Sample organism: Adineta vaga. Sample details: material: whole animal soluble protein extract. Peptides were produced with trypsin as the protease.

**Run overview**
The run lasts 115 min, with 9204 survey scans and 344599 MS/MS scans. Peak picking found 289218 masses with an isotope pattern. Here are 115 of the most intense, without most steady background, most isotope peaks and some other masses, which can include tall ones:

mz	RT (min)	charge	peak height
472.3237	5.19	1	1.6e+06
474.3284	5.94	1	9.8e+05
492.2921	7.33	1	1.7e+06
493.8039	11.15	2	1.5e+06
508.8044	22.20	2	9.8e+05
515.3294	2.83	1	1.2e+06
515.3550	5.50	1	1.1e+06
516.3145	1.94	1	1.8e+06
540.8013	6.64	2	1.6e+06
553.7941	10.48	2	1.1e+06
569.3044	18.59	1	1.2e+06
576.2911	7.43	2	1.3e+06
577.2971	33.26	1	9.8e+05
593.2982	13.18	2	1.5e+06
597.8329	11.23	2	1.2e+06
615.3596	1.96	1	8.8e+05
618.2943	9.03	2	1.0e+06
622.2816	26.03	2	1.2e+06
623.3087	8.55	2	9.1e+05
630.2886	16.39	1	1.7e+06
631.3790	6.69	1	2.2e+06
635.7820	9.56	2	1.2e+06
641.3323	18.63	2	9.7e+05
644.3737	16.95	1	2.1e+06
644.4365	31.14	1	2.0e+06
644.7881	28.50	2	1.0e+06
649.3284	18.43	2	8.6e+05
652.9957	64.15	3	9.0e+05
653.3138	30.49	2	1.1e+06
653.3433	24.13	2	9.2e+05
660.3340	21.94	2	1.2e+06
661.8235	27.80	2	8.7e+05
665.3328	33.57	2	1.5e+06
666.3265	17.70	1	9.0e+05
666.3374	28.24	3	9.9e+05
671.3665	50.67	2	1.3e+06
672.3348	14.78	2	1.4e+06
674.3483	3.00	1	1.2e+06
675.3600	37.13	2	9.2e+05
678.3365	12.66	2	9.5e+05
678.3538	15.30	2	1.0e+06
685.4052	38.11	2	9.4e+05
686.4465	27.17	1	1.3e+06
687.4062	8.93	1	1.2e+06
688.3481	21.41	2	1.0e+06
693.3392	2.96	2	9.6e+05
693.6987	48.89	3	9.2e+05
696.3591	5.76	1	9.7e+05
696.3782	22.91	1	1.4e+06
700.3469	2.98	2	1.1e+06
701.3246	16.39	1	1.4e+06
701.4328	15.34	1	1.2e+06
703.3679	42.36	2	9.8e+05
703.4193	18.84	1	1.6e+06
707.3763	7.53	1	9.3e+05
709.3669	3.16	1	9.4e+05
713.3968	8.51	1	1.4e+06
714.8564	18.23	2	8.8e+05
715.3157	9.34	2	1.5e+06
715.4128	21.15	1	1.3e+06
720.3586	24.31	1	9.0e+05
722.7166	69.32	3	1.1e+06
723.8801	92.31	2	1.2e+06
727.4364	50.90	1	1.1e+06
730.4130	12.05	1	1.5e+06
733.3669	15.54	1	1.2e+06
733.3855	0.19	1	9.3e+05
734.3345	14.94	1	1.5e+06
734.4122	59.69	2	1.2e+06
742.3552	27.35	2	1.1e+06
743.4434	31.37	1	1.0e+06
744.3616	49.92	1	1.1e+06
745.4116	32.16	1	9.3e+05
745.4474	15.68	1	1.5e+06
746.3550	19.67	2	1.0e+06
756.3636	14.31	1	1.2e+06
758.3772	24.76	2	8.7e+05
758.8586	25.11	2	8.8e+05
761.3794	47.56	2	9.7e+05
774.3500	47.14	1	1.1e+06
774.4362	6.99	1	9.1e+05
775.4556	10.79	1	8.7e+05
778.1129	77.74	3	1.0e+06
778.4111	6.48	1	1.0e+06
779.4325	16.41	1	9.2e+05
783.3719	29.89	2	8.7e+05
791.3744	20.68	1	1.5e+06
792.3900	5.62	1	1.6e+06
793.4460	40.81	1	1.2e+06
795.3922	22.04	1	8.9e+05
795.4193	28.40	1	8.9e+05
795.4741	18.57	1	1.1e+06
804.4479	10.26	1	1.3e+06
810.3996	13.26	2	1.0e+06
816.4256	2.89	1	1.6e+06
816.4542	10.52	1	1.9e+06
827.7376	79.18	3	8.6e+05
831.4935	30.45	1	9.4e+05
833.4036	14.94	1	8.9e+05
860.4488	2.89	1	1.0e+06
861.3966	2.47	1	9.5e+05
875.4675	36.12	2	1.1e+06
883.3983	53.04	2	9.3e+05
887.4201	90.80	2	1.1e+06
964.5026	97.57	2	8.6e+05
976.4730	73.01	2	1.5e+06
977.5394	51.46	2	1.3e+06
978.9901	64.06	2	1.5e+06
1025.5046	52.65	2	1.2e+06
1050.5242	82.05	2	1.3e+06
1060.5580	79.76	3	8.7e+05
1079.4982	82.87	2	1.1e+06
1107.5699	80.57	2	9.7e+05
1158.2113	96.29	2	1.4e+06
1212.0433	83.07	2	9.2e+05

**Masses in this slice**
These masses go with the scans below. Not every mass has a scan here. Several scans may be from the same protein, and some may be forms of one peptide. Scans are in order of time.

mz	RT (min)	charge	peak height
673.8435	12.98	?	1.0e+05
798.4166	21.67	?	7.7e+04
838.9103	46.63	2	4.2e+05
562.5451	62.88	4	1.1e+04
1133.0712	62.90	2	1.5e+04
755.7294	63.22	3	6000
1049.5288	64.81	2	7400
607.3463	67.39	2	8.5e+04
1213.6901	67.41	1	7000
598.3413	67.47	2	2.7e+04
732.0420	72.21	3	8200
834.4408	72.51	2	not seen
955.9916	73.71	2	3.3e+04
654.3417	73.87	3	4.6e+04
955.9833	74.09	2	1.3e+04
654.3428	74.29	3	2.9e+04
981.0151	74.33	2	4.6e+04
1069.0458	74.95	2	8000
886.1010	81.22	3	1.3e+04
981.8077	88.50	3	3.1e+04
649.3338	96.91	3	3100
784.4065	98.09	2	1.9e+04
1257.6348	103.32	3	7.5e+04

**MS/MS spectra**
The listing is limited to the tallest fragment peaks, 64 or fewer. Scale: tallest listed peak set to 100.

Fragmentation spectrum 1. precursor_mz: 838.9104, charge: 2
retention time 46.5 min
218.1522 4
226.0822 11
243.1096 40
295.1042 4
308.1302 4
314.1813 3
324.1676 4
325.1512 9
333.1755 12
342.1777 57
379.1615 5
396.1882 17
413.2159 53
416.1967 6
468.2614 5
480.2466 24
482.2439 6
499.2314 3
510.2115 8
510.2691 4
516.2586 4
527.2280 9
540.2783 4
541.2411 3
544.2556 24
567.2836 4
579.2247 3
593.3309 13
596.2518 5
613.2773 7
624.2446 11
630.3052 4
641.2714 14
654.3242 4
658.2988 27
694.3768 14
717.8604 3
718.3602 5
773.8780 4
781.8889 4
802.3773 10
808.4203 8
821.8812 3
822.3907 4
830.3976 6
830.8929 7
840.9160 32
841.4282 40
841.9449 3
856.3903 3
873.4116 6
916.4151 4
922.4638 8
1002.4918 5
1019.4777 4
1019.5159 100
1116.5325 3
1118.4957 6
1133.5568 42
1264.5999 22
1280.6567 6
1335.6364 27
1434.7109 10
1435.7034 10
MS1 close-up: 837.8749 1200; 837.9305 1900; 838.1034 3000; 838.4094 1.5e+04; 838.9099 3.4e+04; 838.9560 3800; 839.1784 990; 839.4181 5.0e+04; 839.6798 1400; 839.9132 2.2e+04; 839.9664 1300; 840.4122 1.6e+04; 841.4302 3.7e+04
Candidates, best first:
- NQVAMNPNNTIFDAK (99%)
Identified fragments: y_9 1019.5159, b_3 342.1777, b_4 413.2159, y_10 1133.5568, b_2 243.1096, b_6 658.2988, y_12 1335.6364, y_4 480.2466, b_5 544.2556, y_11 1264.5999, b_4-NH3 396.1882, b_6-NH3 641.2714, y_6 694.3768, y_5 593.3309, y_3 333.1755, b_2-NH3 226.0822, y_13 13C 1435.7034, y_13 1434.7109, b_5-NH3 527.2280, b_3-NH3 325.1512, y_7 808.4203, y_8 922.4638, prec-NH3++ 13C 830.8929, VAMN internal 416.1967, prec-NH3++ 830.3976, y_9-NH3 1002.4918, y_13++ 13C 718.3602, a_5 516.2586, b_3-H2O 324.1676, PNNTI internal 540.2783, y_2 218.1522, a_6 630.3052, y_14++ 781.8889, y_10++ 567.2836, y_10-NH3 1116.5325, y_13++ 717.8604, a_3 314.1813

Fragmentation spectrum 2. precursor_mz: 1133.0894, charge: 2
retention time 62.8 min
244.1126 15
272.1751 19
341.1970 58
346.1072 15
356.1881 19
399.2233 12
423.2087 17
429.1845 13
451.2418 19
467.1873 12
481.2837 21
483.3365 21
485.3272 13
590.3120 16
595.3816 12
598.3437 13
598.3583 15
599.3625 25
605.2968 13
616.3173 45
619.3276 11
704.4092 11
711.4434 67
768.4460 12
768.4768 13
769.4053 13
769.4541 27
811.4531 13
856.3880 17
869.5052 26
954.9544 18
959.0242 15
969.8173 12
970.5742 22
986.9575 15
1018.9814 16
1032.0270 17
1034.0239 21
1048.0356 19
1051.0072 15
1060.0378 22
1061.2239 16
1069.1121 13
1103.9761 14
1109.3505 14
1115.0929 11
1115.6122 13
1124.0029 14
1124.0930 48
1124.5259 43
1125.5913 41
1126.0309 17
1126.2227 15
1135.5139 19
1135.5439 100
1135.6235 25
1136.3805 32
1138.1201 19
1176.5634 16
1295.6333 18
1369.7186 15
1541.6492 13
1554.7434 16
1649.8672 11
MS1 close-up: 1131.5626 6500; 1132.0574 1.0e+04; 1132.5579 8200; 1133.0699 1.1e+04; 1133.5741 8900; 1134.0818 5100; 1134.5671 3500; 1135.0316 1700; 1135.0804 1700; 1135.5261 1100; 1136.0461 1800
Candidates, best first:
- KAIGIDLGTTYSC(cam)VGIFQHGK (90%)
Identified fragments: b_7 711.4434, y_3 341.1970, prec-H2O++ 1124.0930, y_5 616.3173, b_9 869.5052, b_10 970.5742, b_20++ 1060.0378, b_5 483.3365, y_4-H2O 451.2418, y_11 1295.6333, y_14 1554.7434, b_6 598.3583, y_7-NH3 769.4053, b_11-H2O 1115.6122, IGID internal 399.2233, b_16 1649.8672

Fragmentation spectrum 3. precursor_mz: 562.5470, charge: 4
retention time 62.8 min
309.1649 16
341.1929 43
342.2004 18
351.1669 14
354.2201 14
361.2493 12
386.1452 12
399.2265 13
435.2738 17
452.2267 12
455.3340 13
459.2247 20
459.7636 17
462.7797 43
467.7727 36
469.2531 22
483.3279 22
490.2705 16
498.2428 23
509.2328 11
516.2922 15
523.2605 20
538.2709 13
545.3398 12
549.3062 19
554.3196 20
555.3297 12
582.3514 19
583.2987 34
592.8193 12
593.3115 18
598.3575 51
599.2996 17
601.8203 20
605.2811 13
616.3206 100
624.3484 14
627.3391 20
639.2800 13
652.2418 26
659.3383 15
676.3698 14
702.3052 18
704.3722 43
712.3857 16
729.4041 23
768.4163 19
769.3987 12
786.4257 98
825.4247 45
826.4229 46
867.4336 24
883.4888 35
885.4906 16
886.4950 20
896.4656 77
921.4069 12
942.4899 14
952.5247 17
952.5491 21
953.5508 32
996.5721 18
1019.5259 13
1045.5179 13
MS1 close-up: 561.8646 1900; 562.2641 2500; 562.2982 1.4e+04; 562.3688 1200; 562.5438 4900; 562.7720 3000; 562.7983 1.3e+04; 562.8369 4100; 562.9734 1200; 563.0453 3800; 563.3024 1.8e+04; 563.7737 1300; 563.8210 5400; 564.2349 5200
Candidates, best first:
- KAIGIDLGT(-h2o)TYSC(cam)VGIFQHGK (30%)
- KAIGIDLGTT(-h2o)YSC(cam)VGIFQHGK (30%)
- KAIGIDLGTTYS(-h2o)C(cam)VGIFQHGK (25%)
- another sequence or form (15%)
Localization is not certain.
Identified fragments (first sequence): y_5 616.3206, y_7 786.4257, b_6 598.3575, y_3 341.1929, b_10-H2O++ 467.7727, y_6 729.4041, y_4 469.2531, b_5 483.3279, b_10 952.5491, b_12++ 601.8203, y_9++ 523.2605, b_11-H2O++ 549.3062, b_12-NH3++ 593.3115, IDL internal 342.2004, y_5-NH3 599.2996, y_8 885.4906, y_6-NH3 712.3857, IGID internal 399.2265, y_9 1045.5179, a_5 455.3340, y_4-NH3 452.2267, b_12-H2O++ 592.8193, y_7-NH3 769.3987

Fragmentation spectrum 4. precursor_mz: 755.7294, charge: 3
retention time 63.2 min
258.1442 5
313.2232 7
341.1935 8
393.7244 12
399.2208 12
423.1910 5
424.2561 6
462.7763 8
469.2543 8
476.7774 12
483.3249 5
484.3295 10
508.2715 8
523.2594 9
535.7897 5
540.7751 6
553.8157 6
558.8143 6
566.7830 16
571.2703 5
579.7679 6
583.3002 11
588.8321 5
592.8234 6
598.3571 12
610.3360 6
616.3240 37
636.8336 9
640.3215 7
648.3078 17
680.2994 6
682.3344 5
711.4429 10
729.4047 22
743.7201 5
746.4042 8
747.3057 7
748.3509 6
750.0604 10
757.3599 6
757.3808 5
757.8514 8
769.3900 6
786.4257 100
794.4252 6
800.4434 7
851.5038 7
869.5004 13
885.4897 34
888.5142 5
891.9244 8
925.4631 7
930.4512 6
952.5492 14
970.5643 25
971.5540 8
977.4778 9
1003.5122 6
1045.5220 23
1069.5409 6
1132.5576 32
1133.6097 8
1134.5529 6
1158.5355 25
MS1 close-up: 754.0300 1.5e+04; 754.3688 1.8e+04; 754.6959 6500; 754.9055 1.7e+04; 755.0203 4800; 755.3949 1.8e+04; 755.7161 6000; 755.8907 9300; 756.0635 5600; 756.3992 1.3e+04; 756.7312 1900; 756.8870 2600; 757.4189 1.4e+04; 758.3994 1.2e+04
Same neutral mass as scan 2, at another charge and at about the same time. The peaks in common include scan 2's b_5, b_6, b_7, b_9, b_10, y_3 and y_5.
Candidates, best first:
- KAIGIDLGTTYSC(cam)VGIFQHGK (99%)
Identified fragments: y_7 786.4257, y_5 616.3240, y_8 885.4897, y_10 1132.5576, b_10 970.5643, y_9 1045.5220, y_6 729.4047, y_11++ 648.3078, y_10++ 566.7830, b_10-H2O 952.5492, b_9 869.5004, b_6 598.3571, IGID internal 399.2208, b_10-H2O++ 476.7774, prec-NH3+++ 750.0604, b_7 711.4429, y_9++ 523.2594, y_3 341.1935, y_4 469.2543, y_16++ 891.9244, b_11 1133.6097, b_9-H2O 851.5038, b_3 313.2232, y_7-NH3 769.3900, b_13-NH3++ 682.3344, b_5 483.3249

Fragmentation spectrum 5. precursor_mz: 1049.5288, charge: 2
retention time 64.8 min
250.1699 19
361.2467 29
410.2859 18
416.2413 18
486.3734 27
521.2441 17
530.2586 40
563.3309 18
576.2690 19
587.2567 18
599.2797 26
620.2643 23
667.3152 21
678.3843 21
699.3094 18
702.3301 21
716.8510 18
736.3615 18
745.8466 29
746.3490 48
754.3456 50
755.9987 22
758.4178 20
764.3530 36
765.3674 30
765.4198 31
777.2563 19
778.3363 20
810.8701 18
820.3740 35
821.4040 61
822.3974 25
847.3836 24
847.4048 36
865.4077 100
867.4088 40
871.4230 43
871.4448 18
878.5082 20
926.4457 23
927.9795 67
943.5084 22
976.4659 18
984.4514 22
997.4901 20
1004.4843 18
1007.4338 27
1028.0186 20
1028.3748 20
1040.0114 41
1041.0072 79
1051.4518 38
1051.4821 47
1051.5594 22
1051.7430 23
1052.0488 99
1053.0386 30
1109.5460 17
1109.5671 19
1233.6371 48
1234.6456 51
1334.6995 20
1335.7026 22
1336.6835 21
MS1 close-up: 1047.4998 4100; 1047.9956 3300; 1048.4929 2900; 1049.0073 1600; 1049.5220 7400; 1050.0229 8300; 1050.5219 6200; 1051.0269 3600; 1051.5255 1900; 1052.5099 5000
Candidates, best first:
- NETK(cam)SFTPEEISSMVLTK (70%)
- another sequence or form (30%)
Identified fragments: b_7 865.4077, prec-NH3++ 1041.0072, y_16++ 927.9795, y_11 13C 1234.6456, b_13++ 754.3456, b_6-H2O 746.3490, y_11 1233.6371, b_4 530.2586, b_7-H2O 847.4048, b_6 764.3530, y_7 765.4198, y_3 361.2467, b_13-NH3++ 745.8466, b_5-H2O 599.2797, y_12 13C 1335.7026, b_11++ 667.3152, y_6 678.3843, b_12-NH3++ 702.3301, y_12 1334.6995, y_8 878.5082, b_14-H2O++ 810.8701, b_17++ 976.4659, a_6 736.3615

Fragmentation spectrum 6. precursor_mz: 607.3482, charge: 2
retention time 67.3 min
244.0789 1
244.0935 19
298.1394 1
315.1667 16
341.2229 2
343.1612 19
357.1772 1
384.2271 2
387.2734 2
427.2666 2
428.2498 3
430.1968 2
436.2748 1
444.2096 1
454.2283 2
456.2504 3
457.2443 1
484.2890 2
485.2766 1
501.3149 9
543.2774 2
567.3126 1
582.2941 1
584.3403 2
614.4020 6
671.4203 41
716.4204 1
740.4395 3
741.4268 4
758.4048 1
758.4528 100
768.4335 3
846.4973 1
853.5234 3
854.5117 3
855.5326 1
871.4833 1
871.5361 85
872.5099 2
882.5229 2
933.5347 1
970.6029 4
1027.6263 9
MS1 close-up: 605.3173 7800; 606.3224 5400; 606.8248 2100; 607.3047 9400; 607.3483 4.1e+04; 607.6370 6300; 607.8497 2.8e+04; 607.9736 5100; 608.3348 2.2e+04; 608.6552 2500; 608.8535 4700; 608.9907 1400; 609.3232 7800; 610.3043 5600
Candidates, best first:
- DAGVISGLNVLR (99%)
Identified fragments: y_7 758.4528, y_8 871.5361, y_6 671.4203, b_4 343.1612, b_3 244.0935, a_4 315.1667, y_10 1027.6263, y_4 501.3149, y_5 614.4020, y_9 970.6029, y_7-NH3 741.4268, b_5 456.2504, a_5 428.2498, y_7-H2O 740.4395, y_8-NH3 854.5117, y_8-H2O 853.5234, GLNV internal 384.2271, y_3 387.2734, y_8-H2O++ 427.2666, y_4-NH3 484.2890, b_6 543.2774, y_8++ 436.2748, b_7-H2O 582.2941

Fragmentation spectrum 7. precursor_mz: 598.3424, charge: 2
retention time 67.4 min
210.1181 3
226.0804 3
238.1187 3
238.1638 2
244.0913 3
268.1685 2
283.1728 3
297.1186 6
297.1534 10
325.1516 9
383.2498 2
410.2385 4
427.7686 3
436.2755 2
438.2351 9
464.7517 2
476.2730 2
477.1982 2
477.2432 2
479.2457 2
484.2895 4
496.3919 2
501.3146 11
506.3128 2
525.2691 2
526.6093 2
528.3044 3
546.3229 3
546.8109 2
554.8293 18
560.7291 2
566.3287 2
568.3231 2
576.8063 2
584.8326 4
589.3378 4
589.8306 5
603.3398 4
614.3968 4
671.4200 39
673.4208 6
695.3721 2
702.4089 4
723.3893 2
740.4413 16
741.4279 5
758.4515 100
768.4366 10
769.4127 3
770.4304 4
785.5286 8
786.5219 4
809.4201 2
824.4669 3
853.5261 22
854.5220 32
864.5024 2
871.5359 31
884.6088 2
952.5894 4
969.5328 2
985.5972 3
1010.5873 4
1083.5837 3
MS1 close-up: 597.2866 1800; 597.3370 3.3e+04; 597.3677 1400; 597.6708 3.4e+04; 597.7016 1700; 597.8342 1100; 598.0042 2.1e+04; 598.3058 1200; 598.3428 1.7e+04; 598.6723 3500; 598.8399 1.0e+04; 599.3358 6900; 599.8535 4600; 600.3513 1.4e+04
Compared with scan 6, this peptide measures about 18.01 Da lighter. The peaks in common include scan 6's y_4, y_5, y_6, y_7, y_8 and y_8++. Moved by the same mass: scan 6's b_3 to 226.0804, b_4 to 325.1516, b_5 to 438.2351, b_6 to 525.2691.
Candidates, best first:
- D(-h2o)AGVISGLNVLR (75%)
- another sequence or form (25%)
Identified fragments: y_7 758.4515, y_6 671.4200, y_8 871.5359, y_8-H2O 853.5261, y_7-H2O 740.4413, y_4 501.3146, a_4 297.1534, b_5 438.2351, b_4 325.1516, y_7-NH3 741.4279, prec-NH3++ 589.8306, prec-H2O++ 589.3378, y_9-H2O 952.5894, y_4-NH3 484.2895, y_5 614.3968, a_5 410.2385, b_3 226.0804, b_8 695.3721, b_9 809.4201, b_6 525.2691, y_8++ 436.2755

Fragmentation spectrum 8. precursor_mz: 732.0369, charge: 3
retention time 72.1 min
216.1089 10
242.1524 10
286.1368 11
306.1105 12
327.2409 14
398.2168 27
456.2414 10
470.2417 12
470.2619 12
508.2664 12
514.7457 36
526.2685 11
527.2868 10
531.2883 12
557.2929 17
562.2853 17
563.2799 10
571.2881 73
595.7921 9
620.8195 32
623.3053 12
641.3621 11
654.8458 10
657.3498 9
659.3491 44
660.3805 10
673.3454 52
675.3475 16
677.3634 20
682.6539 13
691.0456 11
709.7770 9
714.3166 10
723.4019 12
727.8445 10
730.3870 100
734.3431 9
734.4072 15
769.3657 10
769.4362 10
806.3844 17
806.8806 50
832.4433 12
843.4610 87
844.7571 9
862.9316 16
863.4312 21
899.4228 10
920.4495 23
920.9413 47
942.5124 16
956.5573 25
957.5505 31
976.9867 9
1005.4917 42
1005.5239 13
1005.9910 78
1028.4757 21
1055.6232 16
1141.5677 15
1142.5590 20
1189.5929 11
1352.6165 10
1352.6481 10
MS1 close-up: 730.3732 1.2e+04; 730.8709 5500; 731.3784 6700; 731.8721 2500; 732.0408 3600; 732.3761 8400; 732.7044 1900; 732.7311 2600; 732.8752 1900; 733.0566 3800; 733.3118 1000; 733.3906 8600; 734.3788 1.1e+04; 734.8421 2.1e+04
Candidates, best first:
- AIGIDLGTTYSC(cam)VGIFQH(cam)GK (55%)
- AIGIDLGTTYSC(cam)VGIFQHGK(cam) (20%)
- another sequence or form (25%)
Localization is not certain.
Identified fragments (first sequence): y_7 843.4610, y_18++ 13C 1005.9910, y_5 673.3454, y_18++ 1005.4917, y_3 398.2168, y_16++ 920.4495, y_15++ 13C 863.4312, y_14++ 806.3844, y_15++ 862.9316, y_8 942.5124, b_10 1005.5239, b_5 470.2619, y_4-H2O 508.2664, b_8-H2O 723.4019, y_10 1189.5929, y_4 526.2685, y_13-NH3++ 769.3657, y_11 1352.6481, b_3 242.1524, y_17++ 976.9867

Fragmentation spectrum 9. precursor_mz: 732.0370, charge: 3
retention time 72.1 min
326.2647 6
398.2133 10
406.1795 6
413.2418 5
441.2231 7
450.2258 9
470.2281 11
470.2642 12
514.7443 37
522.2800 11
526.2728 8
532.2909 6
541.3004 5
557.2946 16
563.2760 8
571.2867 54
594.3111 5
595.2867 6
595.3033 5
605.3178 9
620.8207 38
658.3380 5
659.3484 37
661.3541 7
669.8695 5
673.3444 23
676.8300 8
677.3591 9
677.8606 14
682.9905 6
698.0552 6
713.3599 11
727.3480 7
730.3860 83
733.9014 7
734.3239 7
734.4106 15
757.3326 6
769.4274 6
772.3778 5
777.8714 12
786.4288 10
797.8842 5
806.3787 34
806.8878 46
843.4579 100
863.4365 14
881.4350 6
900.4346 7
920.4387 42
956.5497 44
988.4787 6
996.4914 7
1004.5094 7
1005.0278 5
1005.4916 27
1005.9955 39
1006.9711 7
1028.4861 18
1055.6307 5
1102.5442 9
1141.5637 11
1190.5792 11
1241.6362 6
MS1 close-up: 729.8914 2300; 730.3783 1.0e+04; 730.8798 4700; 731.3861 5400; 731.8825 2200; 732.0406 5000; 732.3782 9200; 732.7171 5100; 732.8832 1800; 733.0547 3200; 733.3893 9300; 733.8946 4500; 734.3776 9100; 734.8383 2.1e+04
Candidates, best first:
- AIGIDLGTTYSC(cam)VGIFQH(cam)GK (55%)
- AIGIDLGTTYSC(cam)VGIFQHGK(cam) (20%)
- another sequence or form (25%)
Localization is not certain.
Identified fragments (first sequence): y_7 843.4579, y_14++ 13C 806.8878, y_16++ 920.4387, y_18++ 13C 1005.9955, y_14++ 806.3787, y_18++ 1005.4916, y_5 673.3444, y_13++ 777.8714, b_5 470.2642, y_6 786.4288, y_3 398.2133, y_9 1102.5442, y_4 526.2728, y_11++ 676.8300, y_12++ 727.3480, y_18-H2O++ 996.4914, y_10++ 595.2867, y_14-NH3++ 797.8842

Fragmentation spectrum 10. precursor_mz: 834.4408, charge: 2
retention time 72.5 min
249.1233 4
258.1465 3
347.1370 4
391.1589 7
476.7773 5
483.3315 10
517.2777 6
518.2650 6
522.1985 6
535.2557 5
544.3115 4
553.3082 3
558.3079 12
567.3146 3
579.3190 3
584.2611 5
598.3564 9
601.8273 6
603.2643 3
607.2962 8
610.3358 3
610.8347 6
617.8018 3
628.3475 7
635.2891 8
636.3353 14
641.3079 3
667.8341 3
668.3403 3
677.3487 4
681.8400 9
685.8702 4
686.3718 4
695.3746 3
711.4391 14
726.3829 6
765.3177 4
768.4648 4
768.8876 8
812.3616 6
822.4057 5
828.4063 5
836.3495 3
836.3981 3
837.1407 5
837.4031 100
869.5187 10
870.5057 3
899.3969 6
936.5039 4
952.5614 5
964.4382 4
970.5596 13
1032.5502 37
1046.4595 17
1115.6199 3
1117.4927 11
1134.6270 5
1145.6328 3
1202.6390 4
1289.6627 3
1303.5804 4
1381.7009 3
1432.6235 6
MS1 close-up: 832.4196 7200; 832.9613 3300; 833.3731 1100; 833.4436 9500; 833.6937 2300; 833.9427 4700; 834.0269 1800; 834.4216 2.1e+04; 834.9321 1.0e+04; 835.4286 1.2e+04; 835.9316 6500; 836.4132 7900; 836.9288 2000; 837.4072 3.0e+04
Relative to scan 2, the neutral mass is about 597.30 Da lighter. Recurring here: scan 2's b_5, b_6, b_7, b_9 and b_10.
Candidates, best first:
- KAIGIDLGTTYSC(cam)VGI (99%)
Identified fragments: b_7 711.4391, b_10 970.5596, b_11-H2O++ 558.3079, b_5 483.3315, b_9 869.5187, b_6 598.3564, b_13-H2O++ 681.8400, b_15++ 768.8876, b_12-H2O++ 601.8273, b_12++ 610.8347, b_10-H2O++ 476.7773, b_10-H2O 952.5614, y_5 535.2557, SC(cam)V internal 347.1370, b_8 768.4648, b_12-H2O 1202.6390, b_11++ 567.3146, b_11-H2O 1115.6199

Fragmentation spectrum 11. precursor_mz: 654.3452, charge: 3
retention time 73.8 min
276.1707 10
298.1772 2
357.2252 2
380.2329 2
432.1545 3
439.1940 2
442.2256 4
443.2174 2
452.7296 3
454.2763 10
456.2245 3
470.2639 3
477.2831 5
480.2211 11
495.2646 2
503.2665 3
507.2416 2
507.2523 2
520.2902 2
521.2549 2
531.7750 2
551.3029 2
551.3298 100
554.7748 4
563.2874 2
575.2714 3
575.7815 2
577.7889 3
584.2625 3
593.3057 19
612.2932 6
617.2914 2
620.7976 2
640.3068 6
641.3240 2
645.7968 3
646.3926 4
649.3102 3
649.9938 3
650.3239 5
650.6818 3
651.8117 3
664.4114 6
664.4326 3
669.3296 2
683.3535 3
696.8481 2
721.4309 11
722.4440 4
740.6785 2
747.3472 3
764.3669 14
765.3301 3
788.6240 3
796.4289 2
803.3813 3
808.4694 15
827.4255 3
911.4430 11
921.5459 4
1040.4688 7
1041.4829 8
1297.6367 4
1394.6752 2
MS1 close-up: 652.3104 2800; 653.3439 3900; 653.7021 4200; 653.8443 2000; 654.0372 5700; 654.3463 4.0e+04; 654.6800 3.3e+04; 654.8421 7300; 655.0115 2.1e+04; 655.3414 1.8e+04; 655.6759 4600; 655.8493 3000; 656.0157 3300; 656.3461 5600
Candidates, best first:
- DNHLLGNFELSGIPPAPR(me) (85%)
- another sequence or form (15%)
Identified fragments: y_5 551.3298, b_5 593.3057, y_8 808.4694, b_7 764.3669, b_4 480.2211, y_7 721.4309, b_8 911.4430, y_4 454.2763, y_5++ 276.1707, b_9 1040.4688, y_6 664.4114, b_12-H2O++ 640.3068, b_11-NH3++ 612.2932, b_6 650.3239, y_9 921.5459, b_12 1297.6367, b_7-NH3 747.3472, b_8++ 456.2245, b_12++ 649.3102, b_13-H2O++ 696.8481, y_3 357.2252, b_11++ 620.7976

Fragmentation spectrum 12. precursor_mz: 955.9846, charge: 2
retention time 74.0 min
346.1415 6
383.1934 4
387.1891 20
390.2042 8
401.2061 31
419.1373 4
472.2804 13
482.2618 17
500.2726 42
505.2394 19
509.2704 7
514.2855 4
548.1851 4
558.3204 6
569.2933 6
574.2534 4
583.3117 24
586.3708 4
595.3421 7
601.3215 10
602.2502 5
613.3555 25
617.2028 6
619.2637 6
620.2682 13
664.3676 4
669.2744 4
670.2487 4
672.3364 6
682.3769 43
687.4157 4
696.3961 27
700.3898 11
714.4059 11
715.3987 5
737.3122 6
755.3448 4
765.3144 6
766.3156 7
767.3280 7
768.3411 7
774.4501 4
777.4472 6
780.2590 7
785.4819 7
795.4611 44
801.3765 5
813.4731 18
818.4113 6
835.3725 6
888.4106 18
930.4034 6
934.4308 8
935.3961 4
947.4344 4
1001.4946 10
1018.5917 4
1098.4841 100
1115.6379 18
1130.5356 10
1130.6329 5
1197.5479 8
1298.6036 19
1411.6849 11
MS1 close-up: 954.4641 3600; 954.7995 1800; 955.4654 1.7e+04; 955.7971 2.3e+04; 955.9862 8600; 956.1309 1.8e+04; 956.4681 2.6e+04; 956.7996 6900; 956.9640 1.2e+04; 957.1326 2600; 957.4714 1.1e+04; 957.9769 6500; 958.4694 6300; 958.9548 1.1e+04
Candidates, best first:
- ISEAVITVPAYFN(deam)DSQR (98%)
Identified fragments: y_9 1098.4841, b_8-H2O 795.4611, b_5 500.2726, b_4 401.2061, b_7-H2O 696.3961, b_6 613.3555, SEAV internal 387.1891, y_11 1298.6036, y_4 505.2394, b_8 813.4731, b_5-H2O 482.2618, y_5 620.2682, a_5 472.2804, b_7 714.4059, y_12 1411.6849, y_10 1197.5479, y_3 390.2042, y_6 767.3280, b_6-H2O 595.3421, a_8 785.4819, y_7 930.4034, y_5-H2O 602.2502, b_4-H2O 383.1934

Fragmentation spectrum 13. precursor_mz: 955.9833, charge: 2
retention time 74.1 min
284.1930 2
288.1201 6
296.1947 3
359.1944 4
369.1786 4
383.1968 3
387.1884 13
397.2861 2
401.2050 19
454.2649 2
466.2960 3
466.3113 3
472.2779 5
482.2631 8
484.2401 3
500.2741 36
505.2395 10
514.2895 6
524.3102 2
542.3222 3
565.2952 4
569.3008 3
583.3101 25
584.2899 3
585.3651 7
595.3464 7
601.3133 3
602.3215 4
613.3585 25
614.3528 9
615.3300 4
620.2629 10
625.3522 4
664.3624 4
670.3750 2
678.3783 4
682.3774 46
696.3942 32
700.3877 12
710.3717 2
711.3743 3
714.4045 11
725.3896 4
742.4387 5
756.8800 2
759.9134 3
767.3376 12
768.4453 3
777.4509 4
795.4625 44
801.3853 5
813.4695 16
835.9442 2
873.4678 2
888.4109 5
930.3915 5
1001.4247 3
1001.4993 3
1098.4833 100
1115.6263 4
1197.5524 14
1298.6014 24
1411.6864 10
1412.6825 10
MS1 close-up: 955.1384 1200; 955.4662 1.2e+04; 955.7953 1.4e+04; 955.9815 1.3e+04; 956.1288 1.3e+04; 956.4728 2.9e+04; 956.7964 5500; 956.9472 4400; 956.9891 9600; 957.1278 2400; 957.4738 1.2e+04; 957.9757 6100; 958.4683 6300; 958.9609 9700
Same precursor as scan 12 and at about the same time. Shared peaks include scan 12's y_4, y_5, y_6, y_7, y_9, y_10, y_11 and y_12.
Candidates, best first:
- ISEAVITVPAYFN(deam)DSQR (95%)
Identified fragments: y_9 1098.4833, b_8-H2O 795.4625, b_5 500.2741, b_7-H2O 696.3942, b_6 613.3585, y_11 1298.6014, b_4 401.2050, b_8 813.4695, y_10 1197.5524, SEAV internal 387.1884, y_6 767.3376, b_7 714.4045, y_4 505.2395, y_5 620.2629, y_12 13C 1412.6825, y_12 1411.6864, b_5-H2O 482.2631, a_6 585.3651, b_6-H2O 595.3464, SEA internal 288.1201, y_7 930.3915, a_5 472.2779, y_8 1001.4247, b_4-H2O 383.1968

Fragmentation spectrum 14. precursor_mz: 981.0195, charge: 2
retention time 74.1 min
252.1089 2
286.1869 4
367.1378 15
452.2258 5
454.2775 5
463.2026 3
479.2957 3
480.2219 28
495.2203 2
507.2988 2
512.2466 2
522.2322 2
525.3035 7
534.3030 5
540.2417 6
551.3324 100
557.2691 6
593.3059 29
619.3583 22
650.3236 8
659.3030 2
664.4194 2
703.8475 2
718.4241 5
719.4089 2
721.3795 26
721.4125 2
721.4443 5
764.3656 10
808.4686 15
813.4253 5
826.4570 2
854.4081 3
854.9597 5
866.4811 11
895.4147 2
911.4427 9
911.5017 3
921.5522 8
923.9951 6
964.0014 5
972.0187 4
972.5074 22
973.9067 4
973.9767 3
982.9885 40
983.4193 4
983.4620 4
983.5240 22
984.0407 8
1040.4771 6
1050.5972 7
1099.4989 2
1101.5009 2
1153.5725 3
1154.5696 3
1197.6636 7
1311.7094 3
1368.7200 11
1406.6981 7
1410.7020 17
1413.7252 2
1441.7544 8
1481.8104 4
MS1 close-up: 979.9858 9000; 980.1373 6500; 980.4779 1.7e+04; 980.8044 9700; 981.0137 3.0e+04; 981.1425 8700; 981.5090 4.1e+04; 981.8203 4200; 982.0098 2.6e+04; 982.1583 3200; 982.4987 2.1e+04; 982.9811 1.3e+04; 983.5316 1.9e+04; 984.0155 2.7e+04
Same neutral mass as scan 11, at another charge and at about the same time. Recurring here: that scan's b_8, b_9, y_4, y_5, y_6, y_7, y_8 and y_9.
Candidates, best first:
- DNHLLGNFELSGIPPAPR(me) (85%)
- another sequence or form (15%)
Identified fragments: y_5 551.3324, b_5 593.3059, b_4 480.2219, prec-NH3++ 972.5074, b_13 1410.7020, y_8 808.4686, b_3 367.1378, y_16++ 866.4811, y_13 1368.7200, b_7 764.3656, b_8 911.4427, y_9 921.5522, b_6 650.3236, y_11 1197.6636, y_10 1050.5972, b_9 1040.4771, y_4 454.2775, y_5-NH3 534.3030, a_4 452.2258, y_7 721.4443, y_14 1481.8104, prec-H2O++ 972.0187, y_2 286.1869, b_4-NH3 463.2026, b_10 13C 1154.5696, y_12 1311.7094, b_10 1153.5725, NH internal 252.1089, y_6 664.4194

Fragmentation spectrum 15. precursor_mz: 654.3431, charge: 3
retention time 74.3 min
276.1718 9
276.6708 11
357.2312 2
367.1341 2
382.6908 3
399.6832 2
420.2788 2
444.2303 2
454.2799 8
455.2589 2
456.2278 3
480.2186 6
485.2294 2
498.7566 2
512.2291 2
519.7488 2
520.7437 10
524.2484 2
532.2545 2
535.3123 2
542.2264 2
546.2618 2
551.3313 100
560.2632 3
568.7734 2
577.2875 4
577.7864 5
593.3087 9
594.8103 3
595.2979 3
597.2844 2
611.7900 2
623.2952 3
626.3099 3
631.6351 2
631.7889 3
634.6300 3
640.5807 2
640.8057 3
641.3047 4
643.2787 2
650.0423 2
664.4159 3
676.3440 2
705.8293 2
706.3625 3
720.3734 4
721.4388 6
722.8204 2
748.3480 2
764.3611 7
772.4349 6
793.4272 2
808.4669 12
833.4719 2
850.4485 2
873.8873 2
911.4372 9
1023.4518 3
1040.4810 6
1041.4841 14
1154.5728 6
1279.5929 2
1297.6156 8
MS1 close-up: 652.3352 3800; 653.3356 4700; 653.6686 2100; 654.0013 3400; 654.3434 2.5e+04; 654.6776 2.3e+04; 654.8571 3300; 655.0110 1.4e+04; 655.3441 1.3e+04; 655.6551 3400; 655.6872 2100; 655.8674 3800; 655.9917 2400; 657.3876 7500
Same precursor as scan 11 and at about the same time. Shared peaks include scan 11's b_12, y_3, y_4, y_5, y_5++, y_6, y_7 and y_8.
Candidates, best first:
- DNHLLGNFELSGIPPAPR(me) (85%)
- another sequence or form (15%)
Identified fragments: y_5 551.3313, y_8 808.4669, b_9++ 520.7437, b_5 593.3087, b_8 911.4372, y_5++ 276.1718, y_4 454.2799, b_12 1297.6156, b_7 764.3611, y_7 721.4388, b_4 480.2186, b_9 1040.4810, b_10++ 13C 577.7864, b_10++ 577.2875, b_12-NH3++ 13C 641.3047, b_9-NH3 1023.4518, b_8++ 456.2278, b_12-NH3++ 640.8057, b_7++ 382.6908, y_6 664.4159, b_11-H2O++ 611.7900, y_3 357.2312, b_9-NH3++ 512.2291, b_12-H2O 1279.5929, b_3 367.1341, b_10-NH3++ 568.7734, y_13-NH3++ 676.3440

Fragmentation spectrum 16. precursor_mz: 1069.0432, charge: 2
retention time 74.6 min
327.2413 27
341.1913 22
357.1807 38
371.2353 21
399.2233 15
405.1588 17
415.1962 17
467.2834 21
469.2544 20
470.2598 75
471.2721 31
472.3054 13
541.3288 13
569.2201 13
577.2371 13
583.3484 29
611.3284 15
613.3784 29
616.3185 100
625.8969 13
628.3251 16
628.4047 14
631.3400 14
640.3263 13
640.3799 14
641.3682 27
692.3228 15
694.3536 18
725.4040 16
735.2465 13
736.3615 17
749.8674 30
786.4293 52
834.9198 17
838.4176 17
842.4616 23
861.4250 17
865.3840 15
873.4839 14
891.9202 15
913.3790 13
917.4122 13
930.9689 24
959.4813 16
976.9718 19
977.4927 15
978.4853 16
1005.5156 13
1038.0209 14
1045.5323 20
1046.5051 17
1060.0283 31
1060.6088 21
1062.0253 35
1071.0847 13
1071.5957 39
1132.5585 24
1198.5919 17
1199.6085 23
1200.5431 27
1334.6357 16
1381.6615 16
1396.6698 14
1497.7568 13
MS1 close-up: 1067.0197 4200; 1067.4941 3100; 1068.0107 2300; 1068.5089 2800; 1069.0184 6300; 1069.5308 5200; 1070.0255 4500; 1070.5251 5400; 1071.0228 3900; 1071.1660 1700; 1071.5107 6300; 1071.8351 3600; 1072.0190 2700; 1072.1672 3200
Against scan 2, the neutral mass is about 128.09 Da lighter. Shared peaks include that scan's y_3 and y_5. Moved by the same mass: that scan's b_6 to 470.2598 (b_5 here), b_7 to 583.3484 (b_6 here).
Candidates, best first:
- AIGIDLGTTYSC(cam)VGIFQHGK (99%)
Identified fragments: y_5 616.3185, b_5 470.2598, y_7 786.4293, prec-H2O++ 1060.0283, b_6 583.3484, y_10 1132.5585, b_9 842.4616, y_3 341.1913, y_4 469.2544, y_9 1045.5323, y_18++ 976.9718, y_16++ 891.9202, IGID internal 399.2233, y_12 1396.6698, b_10 1005.5156

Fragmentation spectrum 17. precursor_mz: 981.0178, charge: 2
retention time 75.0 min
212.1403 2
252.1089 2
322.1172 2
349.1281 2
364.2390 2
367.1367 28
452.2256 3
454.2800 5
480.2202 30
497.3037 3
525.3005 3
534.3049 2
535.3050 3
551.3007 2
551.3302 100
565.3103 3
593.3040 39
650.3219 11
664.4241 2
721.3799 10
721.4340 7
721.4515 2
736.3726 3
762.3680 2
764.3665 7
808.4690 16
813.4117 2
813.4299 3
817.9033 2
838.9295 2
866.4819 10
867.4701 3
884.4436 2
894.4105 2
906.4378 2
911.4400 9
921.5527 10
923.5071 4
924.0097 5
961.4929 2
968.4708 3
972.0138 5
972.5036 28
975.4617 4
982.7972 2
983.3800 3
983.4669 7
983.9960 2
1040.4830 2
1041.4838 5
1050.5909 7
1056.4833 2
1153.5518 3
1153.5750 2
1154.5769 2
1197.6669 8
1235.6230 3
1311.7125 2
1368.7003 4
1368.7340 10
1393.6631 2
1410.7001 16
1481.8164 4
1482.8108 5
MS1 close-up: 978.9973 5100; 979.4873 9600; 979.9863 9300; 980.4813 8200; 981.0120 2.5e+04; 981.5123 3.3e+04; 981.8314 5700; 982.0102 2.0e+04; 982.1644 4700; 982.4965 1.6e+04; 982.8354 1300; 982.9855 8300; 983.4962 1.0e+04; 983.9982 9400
Same precursor as scan 14. Recurring here: scan 14's y_8, y_9, y_10, y_11, y_12, y_13, y_14 and y_16++.
Candidates, best first:
- DNHLLGNFELSGIPPAPR(me) (85%)
- another sequence or form (15%)
Identified fragments: y_5 551.3302, b_5 593.3040, b_4 480.2202, prec-NH3++ 972.5036, b_3 367.1367, y_8 808.4690, b_13 1410.7001, b_6 650.3219, y_9 921.5527, y_13 1368.7340, y_16++ 866.4819, b_8 911.4400, y_11 1197.6669, b_7 764.3665, y_7 721.4340, y_10 1050.5909, y_14 13C 1482.8108, prec-H2O++ 972.0138, y_4 454.2800, y_17++ 13C 924.0097, y_14 1481.8164, y_17++ 923.5071, a_5 565.3103, a_7 736.3726, a_4 452.2256, b_9 1040.4830, b_10 13C 1154.5769, b_8-NH3 894.4105, b_10 1153.5750, b_3-H2O 349.1281, y_6 664.4241, y_5-NH3 534.3049, y_12 1311.7125, NH internal 252.1089, b_13-NH3 1393.6631

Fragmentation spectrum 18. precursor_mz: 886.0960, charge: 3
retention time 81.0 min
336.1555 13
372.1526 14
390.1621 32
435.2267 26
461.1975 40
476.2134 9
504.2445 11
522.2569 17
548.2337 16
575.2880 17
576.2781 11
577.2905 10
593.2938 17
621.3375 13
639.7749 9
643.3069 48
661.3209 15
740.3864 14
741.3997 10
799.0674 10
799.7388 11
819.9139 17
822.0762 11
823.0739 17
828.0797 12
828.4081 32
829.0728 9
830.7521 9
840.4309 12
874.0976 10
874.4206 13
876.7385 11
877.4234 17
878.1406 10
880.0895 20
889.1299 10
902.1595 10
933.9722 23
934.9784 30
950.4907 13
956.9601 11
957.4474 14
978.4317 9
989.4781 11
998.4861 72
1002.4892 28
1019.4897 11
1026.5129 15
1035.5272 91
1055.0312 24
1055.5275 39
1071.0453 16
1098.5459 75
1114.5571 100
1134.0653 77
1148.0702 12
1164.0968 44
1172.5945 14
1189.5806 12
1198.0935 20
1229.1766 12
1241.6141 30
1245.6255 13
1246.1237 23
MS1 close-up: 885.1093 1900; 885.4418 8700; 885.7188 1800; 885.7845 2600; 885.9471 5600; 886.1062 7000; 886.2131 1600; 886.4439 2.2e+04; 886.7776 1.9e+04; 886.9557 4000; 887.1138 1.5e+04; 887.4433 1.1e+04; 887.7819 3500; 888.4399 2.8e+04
Candidates, best first:
- SSSQASLEIDSLHEGIDFYSTITR (99%)
Identified fragments: y_20++ 1134.0653, y_19++ 1098.5459, y_17++ 998.4861, b_7-H2O 643.3069, b_5 461.1975, y_18++ 13C 1055.5275, b_4 390.1621, y_22+++ 13C 828.4081, y_22++ 1241.6141, y_8 1002.4892, y_7-H2O++ 435.2267, y_18++ 1055.0312, y_16++ 933.9722, prec-H2O+++ 880.0895, y_21++ 1198.0935, y_15++ 877.4234, y_14++ 819.9139, b_6 548.2337, b_7 661.3209, b_4-H2O 372.1526, y_10 1172.5945, y_21-NH3++ 1189.5806, y_22+++ 828.0797, y_17-H2O++ 989.4781, y_21+++ 799.0674

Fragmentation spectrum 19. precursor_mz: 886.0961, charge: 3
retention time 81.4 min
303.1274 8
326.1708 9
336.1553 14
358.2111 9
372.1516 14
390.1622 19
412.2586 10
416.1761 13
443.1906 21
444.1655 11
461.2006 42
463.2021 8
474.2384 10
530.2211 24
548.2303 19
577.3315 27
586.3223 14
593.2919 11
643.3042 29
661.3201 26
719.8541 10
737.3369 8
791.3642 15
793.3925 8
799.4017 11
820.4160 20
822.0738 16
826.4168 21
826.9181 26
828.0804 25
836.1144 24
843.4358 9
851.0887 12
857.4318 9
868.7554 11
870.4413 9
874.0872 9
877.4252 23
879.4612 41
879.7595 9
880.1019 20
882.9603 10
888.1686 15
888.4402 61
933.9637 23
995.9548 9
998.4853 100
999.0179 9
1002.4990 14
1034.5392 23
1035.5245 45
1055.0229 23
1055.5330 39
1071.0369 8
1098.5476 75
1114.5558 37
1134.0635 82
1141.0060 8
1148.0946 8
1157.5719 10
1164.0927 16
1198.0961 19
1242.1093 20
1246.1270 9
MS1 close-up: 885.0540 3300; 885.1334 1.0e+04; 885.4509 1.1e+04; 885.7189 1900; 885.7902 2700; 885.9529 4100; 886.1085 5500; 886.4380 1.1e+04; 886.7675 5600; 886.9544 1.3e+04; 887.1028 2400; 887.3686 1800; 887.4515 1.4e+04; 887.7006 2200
Same precursor as scan 18 and at about the same time. The peaks in common include scan 18's y_15++, y_16++, y_17++, y_18++, y_19++, y_20++, y_21++ and y_22+++.
Candidates, best first:
- SSSQASLEIDSLHEGIDFYSTITR (90%)
Identified fragments: y_17++ 998.4853, y_20++ 1134.0635, y_19++ 1098.5476, b_5 461.2006, y_18++ 13C 1055.5330, b_7-H2O 643.3042, y_5 577.3315, b_7 661.3201, y_22+++ 828.0804, b_6-H2O 530.2211, y_16++ 933.9637, y_18++ 1055.0229, y_15++ 877.4252, b_5-H2O 443.1906, prec-H2O+++ 880.1019, y_21++ 1198.0961, b_4 390.1622, b_6 548.2303, b_4-H2O 372.1516, y_8 1002.4990, y_12++ 719.8541, y_7-NH3 870.4413

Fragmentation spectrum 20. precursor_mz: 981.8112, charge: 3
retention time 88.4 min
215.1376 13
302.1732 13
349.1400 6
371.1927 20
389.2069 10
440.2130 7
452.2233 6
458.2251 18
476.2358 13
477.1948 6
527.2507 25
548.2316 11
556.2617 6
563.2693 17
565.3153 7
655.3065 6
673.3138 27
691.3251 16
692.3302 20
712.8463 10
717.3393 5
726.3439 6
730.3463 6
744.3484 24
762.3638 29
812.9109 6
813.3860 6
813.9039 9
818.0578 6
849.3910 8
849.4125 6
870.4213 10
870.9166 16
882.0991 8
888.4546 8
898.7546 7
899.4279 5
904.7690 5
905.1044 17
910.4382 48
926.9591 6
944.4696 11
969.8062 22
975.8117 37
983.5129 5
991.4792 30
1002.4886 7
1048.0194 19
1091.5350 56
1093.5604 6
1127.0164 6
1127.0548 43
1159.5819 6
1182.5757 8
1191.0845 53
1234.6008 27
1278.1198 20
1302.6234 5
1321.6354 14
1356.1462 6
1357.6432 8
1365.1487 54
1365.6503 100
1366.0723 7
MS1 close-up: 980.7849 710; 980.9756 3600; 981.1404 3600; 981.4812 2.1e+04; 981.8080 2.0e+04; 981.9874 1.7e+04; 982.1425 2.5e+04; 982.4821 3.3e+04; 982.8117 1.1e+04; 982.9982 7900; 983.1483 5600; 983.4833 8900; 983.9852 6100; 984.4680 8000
Candidates, best first:
- TLSSSSQASIEIDSLHEGVDFYSTITR (55%)
- TLSSSSQASIEIDSLHEGVD(me)FYSTVTR (30%)
- another sequence or form (15%)
Identified fragments (first sequence): y_25++ 13C 1365.6503, b_11 1091.5350, y_25++ 1365.1487, y_21++ 1191.0845, y_25+++ 910.4382, y_20++ 1127.0548, prec-H2O+++ 975.8117, y_17++ 991.4792, b_8 762.3638, b_7-H2O 673.3138, y_22++ 1234.6008, b_8-H2O 744.3484, b_4-H2O 371.1927, y_23++ 1278.1198, y_18++ 1048.0194, b_5-H2O 458.2251, b_6 563.2693, b_7 691.3251, y_15++ 13C 870.9166, y_24++ 1321.6354, b_3 302.1732, b_5 476.2358, b_2 215.1376, b_10-H2O 944.4696, y_12++ 712.8463, b_4 389.2069, y_15++ 870.4213, b_9 849.3910, y_21-NH3++ 1182.5757, y_8 1002.4886, y_16++ 926.9591, y_25-H2O++ 1356.1462, y_14++ 812.9109, b_13-NH3 1302.6234

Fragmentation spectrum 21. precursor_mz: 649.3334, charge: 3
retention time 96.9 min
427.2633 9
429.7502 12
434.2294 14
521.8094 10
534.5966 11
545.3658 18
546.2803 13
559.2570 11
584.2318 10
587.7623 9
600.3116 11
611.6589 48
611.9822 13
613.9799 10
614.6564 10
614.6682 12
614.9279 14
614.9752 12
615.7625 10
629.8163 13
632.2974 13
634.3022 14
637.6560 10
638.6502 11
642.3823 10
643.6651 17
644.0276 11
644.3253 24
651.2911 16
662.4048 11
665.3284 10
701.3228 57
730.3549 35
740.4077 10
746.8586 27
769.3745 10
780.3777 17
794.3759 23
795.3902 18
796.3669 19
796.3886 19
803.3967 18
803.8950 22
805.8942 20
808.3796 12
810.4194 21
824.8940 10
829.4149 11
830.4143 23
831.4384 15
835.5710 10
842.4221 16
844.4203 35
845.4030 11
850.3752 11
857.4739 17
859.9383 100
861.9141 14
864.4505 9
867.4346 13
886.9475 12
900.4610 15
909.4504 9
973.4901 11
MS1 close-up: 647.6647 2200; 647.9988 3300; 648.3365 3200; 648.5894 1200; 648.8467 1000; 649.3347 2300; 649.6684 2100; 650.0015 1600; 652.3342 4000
Candidates, best first:
- NILIFDLGGGTFDVSVLK, carrying a calcium ion in place of two protons (+37.947 Da) at an undetermined site (40%)
- another sequence or form (60%)
Identified fragments: y_16++ 859.9383, y_14++ 746.8586, y_15-H2O++ 794.3759, y_15++ 13C 803.8950, y_15++ 803.3967, y_5 545.3658, prec-NH3+++ 643.6651, y_7 845.4030, y_11++ 559.2570

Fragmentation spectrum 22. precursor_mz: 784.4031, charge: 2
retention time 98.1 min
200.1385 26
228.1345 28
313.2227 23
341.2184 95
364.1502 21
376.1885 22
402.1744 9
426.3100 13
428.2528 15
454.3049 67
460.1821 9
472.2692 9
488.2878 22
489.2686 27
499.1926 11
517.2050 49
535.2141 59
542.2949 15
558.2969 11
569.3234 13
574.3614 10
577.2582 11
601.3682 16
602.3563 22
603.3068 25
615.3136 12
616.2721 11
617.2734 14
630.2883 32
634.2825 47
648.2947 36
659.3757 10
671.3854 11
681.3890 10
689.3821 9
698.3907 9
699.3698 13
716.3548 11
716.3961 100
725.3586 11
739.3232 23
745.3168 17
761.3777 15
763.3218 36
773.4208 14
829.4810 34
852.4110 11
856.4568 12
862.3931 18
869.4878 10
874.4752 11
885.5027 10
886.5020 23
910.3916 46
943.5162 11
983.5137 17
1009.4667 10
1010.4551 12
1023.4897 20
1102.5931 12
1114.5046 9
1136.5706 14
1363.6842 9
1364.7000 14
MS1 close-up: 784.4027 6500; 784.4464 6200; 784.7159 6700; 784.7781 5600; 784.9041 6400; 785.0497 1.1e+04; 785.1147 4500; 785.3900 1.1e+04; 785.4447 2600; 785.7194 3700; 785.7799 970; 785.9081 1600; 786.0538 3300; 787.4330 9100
Candidates, best first:
- NILIFDLGGGTFDVS (99%)
Identified fragments: b_6 716.3961, b_3 341.2184, b_4 454.3049, b_7 829.4810, b_2 228.1345, LIFD internal 489.2686, a_2 200.1385, a_3 313.2227, y_8 739.3232, b_8 886.5020, IFD internal 376.1885, TFD internal 364.1502, b_10-NH3 983.5137, b_5 601.3682, a_4 426.3100, b_6-NH3 699.3698, y_9 852.4110, b_9 943.5162, b_8-NH3 869.4878, b_13 1363.6842, b_6-H2O 698.3907, y_11 1114.5046

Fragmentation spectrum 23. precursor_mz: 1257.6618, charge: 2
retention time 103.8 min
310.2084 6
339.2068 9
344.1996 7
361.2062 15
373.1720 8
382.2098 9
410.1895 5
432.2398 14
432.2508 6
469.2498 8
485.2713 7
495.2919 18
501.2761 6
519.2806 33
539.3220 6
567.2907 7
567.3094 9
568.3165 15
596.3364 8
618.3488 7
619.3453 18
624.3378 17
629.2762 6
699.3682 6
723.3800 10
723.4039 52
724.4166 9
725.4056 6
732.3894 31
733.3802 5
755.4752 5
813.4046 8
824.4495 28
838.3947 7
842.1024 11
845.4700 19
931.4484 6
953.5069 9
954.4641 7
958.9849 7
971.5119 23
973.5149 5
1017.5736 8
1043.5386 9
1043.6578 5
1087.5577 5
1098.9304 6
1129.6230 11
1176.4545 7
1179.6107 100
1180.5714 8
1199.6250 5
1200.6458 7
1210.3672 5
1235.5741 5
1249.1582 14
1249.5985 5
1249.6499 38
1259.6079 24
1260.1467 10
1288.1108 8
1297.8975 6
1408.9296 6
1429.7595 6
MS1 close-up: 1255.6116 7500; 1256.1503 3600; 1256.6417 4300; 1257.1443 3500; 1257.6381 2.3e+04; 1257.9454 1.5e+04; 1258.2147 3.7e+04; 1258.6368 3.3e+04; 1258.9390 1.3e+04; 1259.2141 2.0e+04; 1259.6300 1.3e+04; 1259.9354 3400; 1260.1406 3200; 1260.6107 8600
Candidates, best first:
- GVPQIEVTFDIDANGILNVSAVDK (99%)
Identified fragments: y_22++ 1179.6107, b_7 723.4039, prec-NH3++ 13C 1249.6499, y_5 519.2806, y_7 732.3894, b_8 824.4495, b_9 971.5119, y_8 845.4700, b_5 495.2919, b_6 624.3378, y_3 361.2062, y_4 432.2398, prec-NH3++ 1249.1582, y_11 1129.6230, PQIEV internal 567.3094, b_9-H2O 953.5069, b_4 382.2098, SAVD internal 373.1720, a_6 596.3364, y_6 618.3488, y_12 1200.6458, y_5-H2O 501.2761, b_11 1199.6250

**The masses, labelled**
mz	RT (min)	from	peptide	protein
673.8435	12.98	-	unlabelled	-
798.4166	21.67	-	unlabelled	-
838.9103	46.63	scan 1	NQVAMNPNNTIFDAK	a variant or close relative of Heat shock protein 70 (A0A815IB00)
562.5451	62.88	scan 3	KAIGIDLGT(-h2o)TYSC(cam)VGIFQHGK (site uncertain)	Heat shock protein 70 (A0A815IB00)
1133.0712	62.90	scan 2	KAIGIDLGTTYSC(cam)VGIFQHGK	Heat shock protein 70 (A0A815IB00)
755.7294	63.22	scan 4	KAIGIDLGTTYSC(cam)VGIFQHGK	Heat shock protein 70 (A0A815IB00)
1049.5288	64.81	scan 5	NETK(cam)SFTPEEISSMVLTK (uncertain)	a variant or close relative of Heat shock protein 70 (A0A815IB00), if the peptide is right
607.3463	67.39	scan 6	DAGVISGLNVLR	a variant or close relative of Heat shock protein 70 (A0A815IB00)
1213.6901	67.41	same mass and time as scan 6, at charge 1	DAGVISGLNVLR	a variant or close relative of Heat shock protein 70 (A0A815IB00)
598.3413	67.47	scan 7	D(-h2o)AGVISGLNVLR (uncertain)	a variant or close relative of Heat shock protein 70 (A0A815IB00), if the peptide is right
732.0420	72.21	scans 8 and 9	AIGIDLGTTYSC(cam)VGIFQH(cam)GK (uncertain)	Heat shock protein 70 (A0A815IB00), if the peptide is right
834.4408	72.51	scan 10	KAIGIDLGTTYSC(cam)VGI	Heat shock protein 70 (A0A815IB00)
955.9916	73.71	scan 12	ISEAVITVPAYFN(deam)DSQR	a variant or close relative of Heat shock protein 70 (A0A815IB00)
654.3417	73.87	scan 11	DNHLLGNFELSGIPPAPR(me)	a variant or close relative of Heat shock protein 70 (A0A815IB00)
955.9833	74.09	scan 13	ISEAVITVPAYFN(deam)DSQR	a variant or close relative of Heat shock protein 70 (A0A815IB00)
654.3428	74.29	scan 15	DNHLLGNFELSGIPPAPR(me)	a variant or close relative of Heat shock protein 70 (A0A815IB00)
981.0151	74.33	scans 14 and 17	DNHLLGNFELSGIPPAPR(me)	a variant or close relative of Heat shock protein 70 (A0A815IB00)
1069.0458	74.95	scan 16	AIGIDLGTTYSC(cam)VGIFQHGK	Heat shock protein 70 (A0A815IB00)
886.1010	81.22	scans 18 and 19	SSSQASLEIDSLHEGIDFYSTITR	a variant or close relative of Heat shock protein 70 (A0A815IB00)
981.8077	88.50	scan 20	TLSSSSQASIEIDSLHEGVDFYSTITR (uncertain)	Heat shock protein 70 (A0A815IB00), if the peptide is right
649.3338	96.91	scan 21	NILIFDLGGGTFDVSVLK with a calcium ion in place of two protons (+37.947 Da) (unlocalised) (only a guess)	a variant or close relative of Heat shock protein 70 (A0A815IB00), if the peptide is right
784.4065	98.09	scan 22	NILIFDLGGGTFDVS	a variant or close relative of Heat shock protein 70 (A0A815IB00)
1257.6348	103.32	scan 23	GVPQIEVTFDIDANGILNVSAVDK	a variant or close relative of Heat shock protein 70 (A0A815IB00)

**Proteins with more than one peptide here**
- Scans 1, 2, 3, 4, 6, 10, 11, 12, 13, 14, 15, 16, 17, 18, 19, 22 and 23: 10 peptides of Heat shock protein 70 (XAT740_LOCUS32156, A0A815IB00, Adineta ricciae) or of its close relatives. Scans 5, 7, 8, 9, 20 and 21 may belong here too.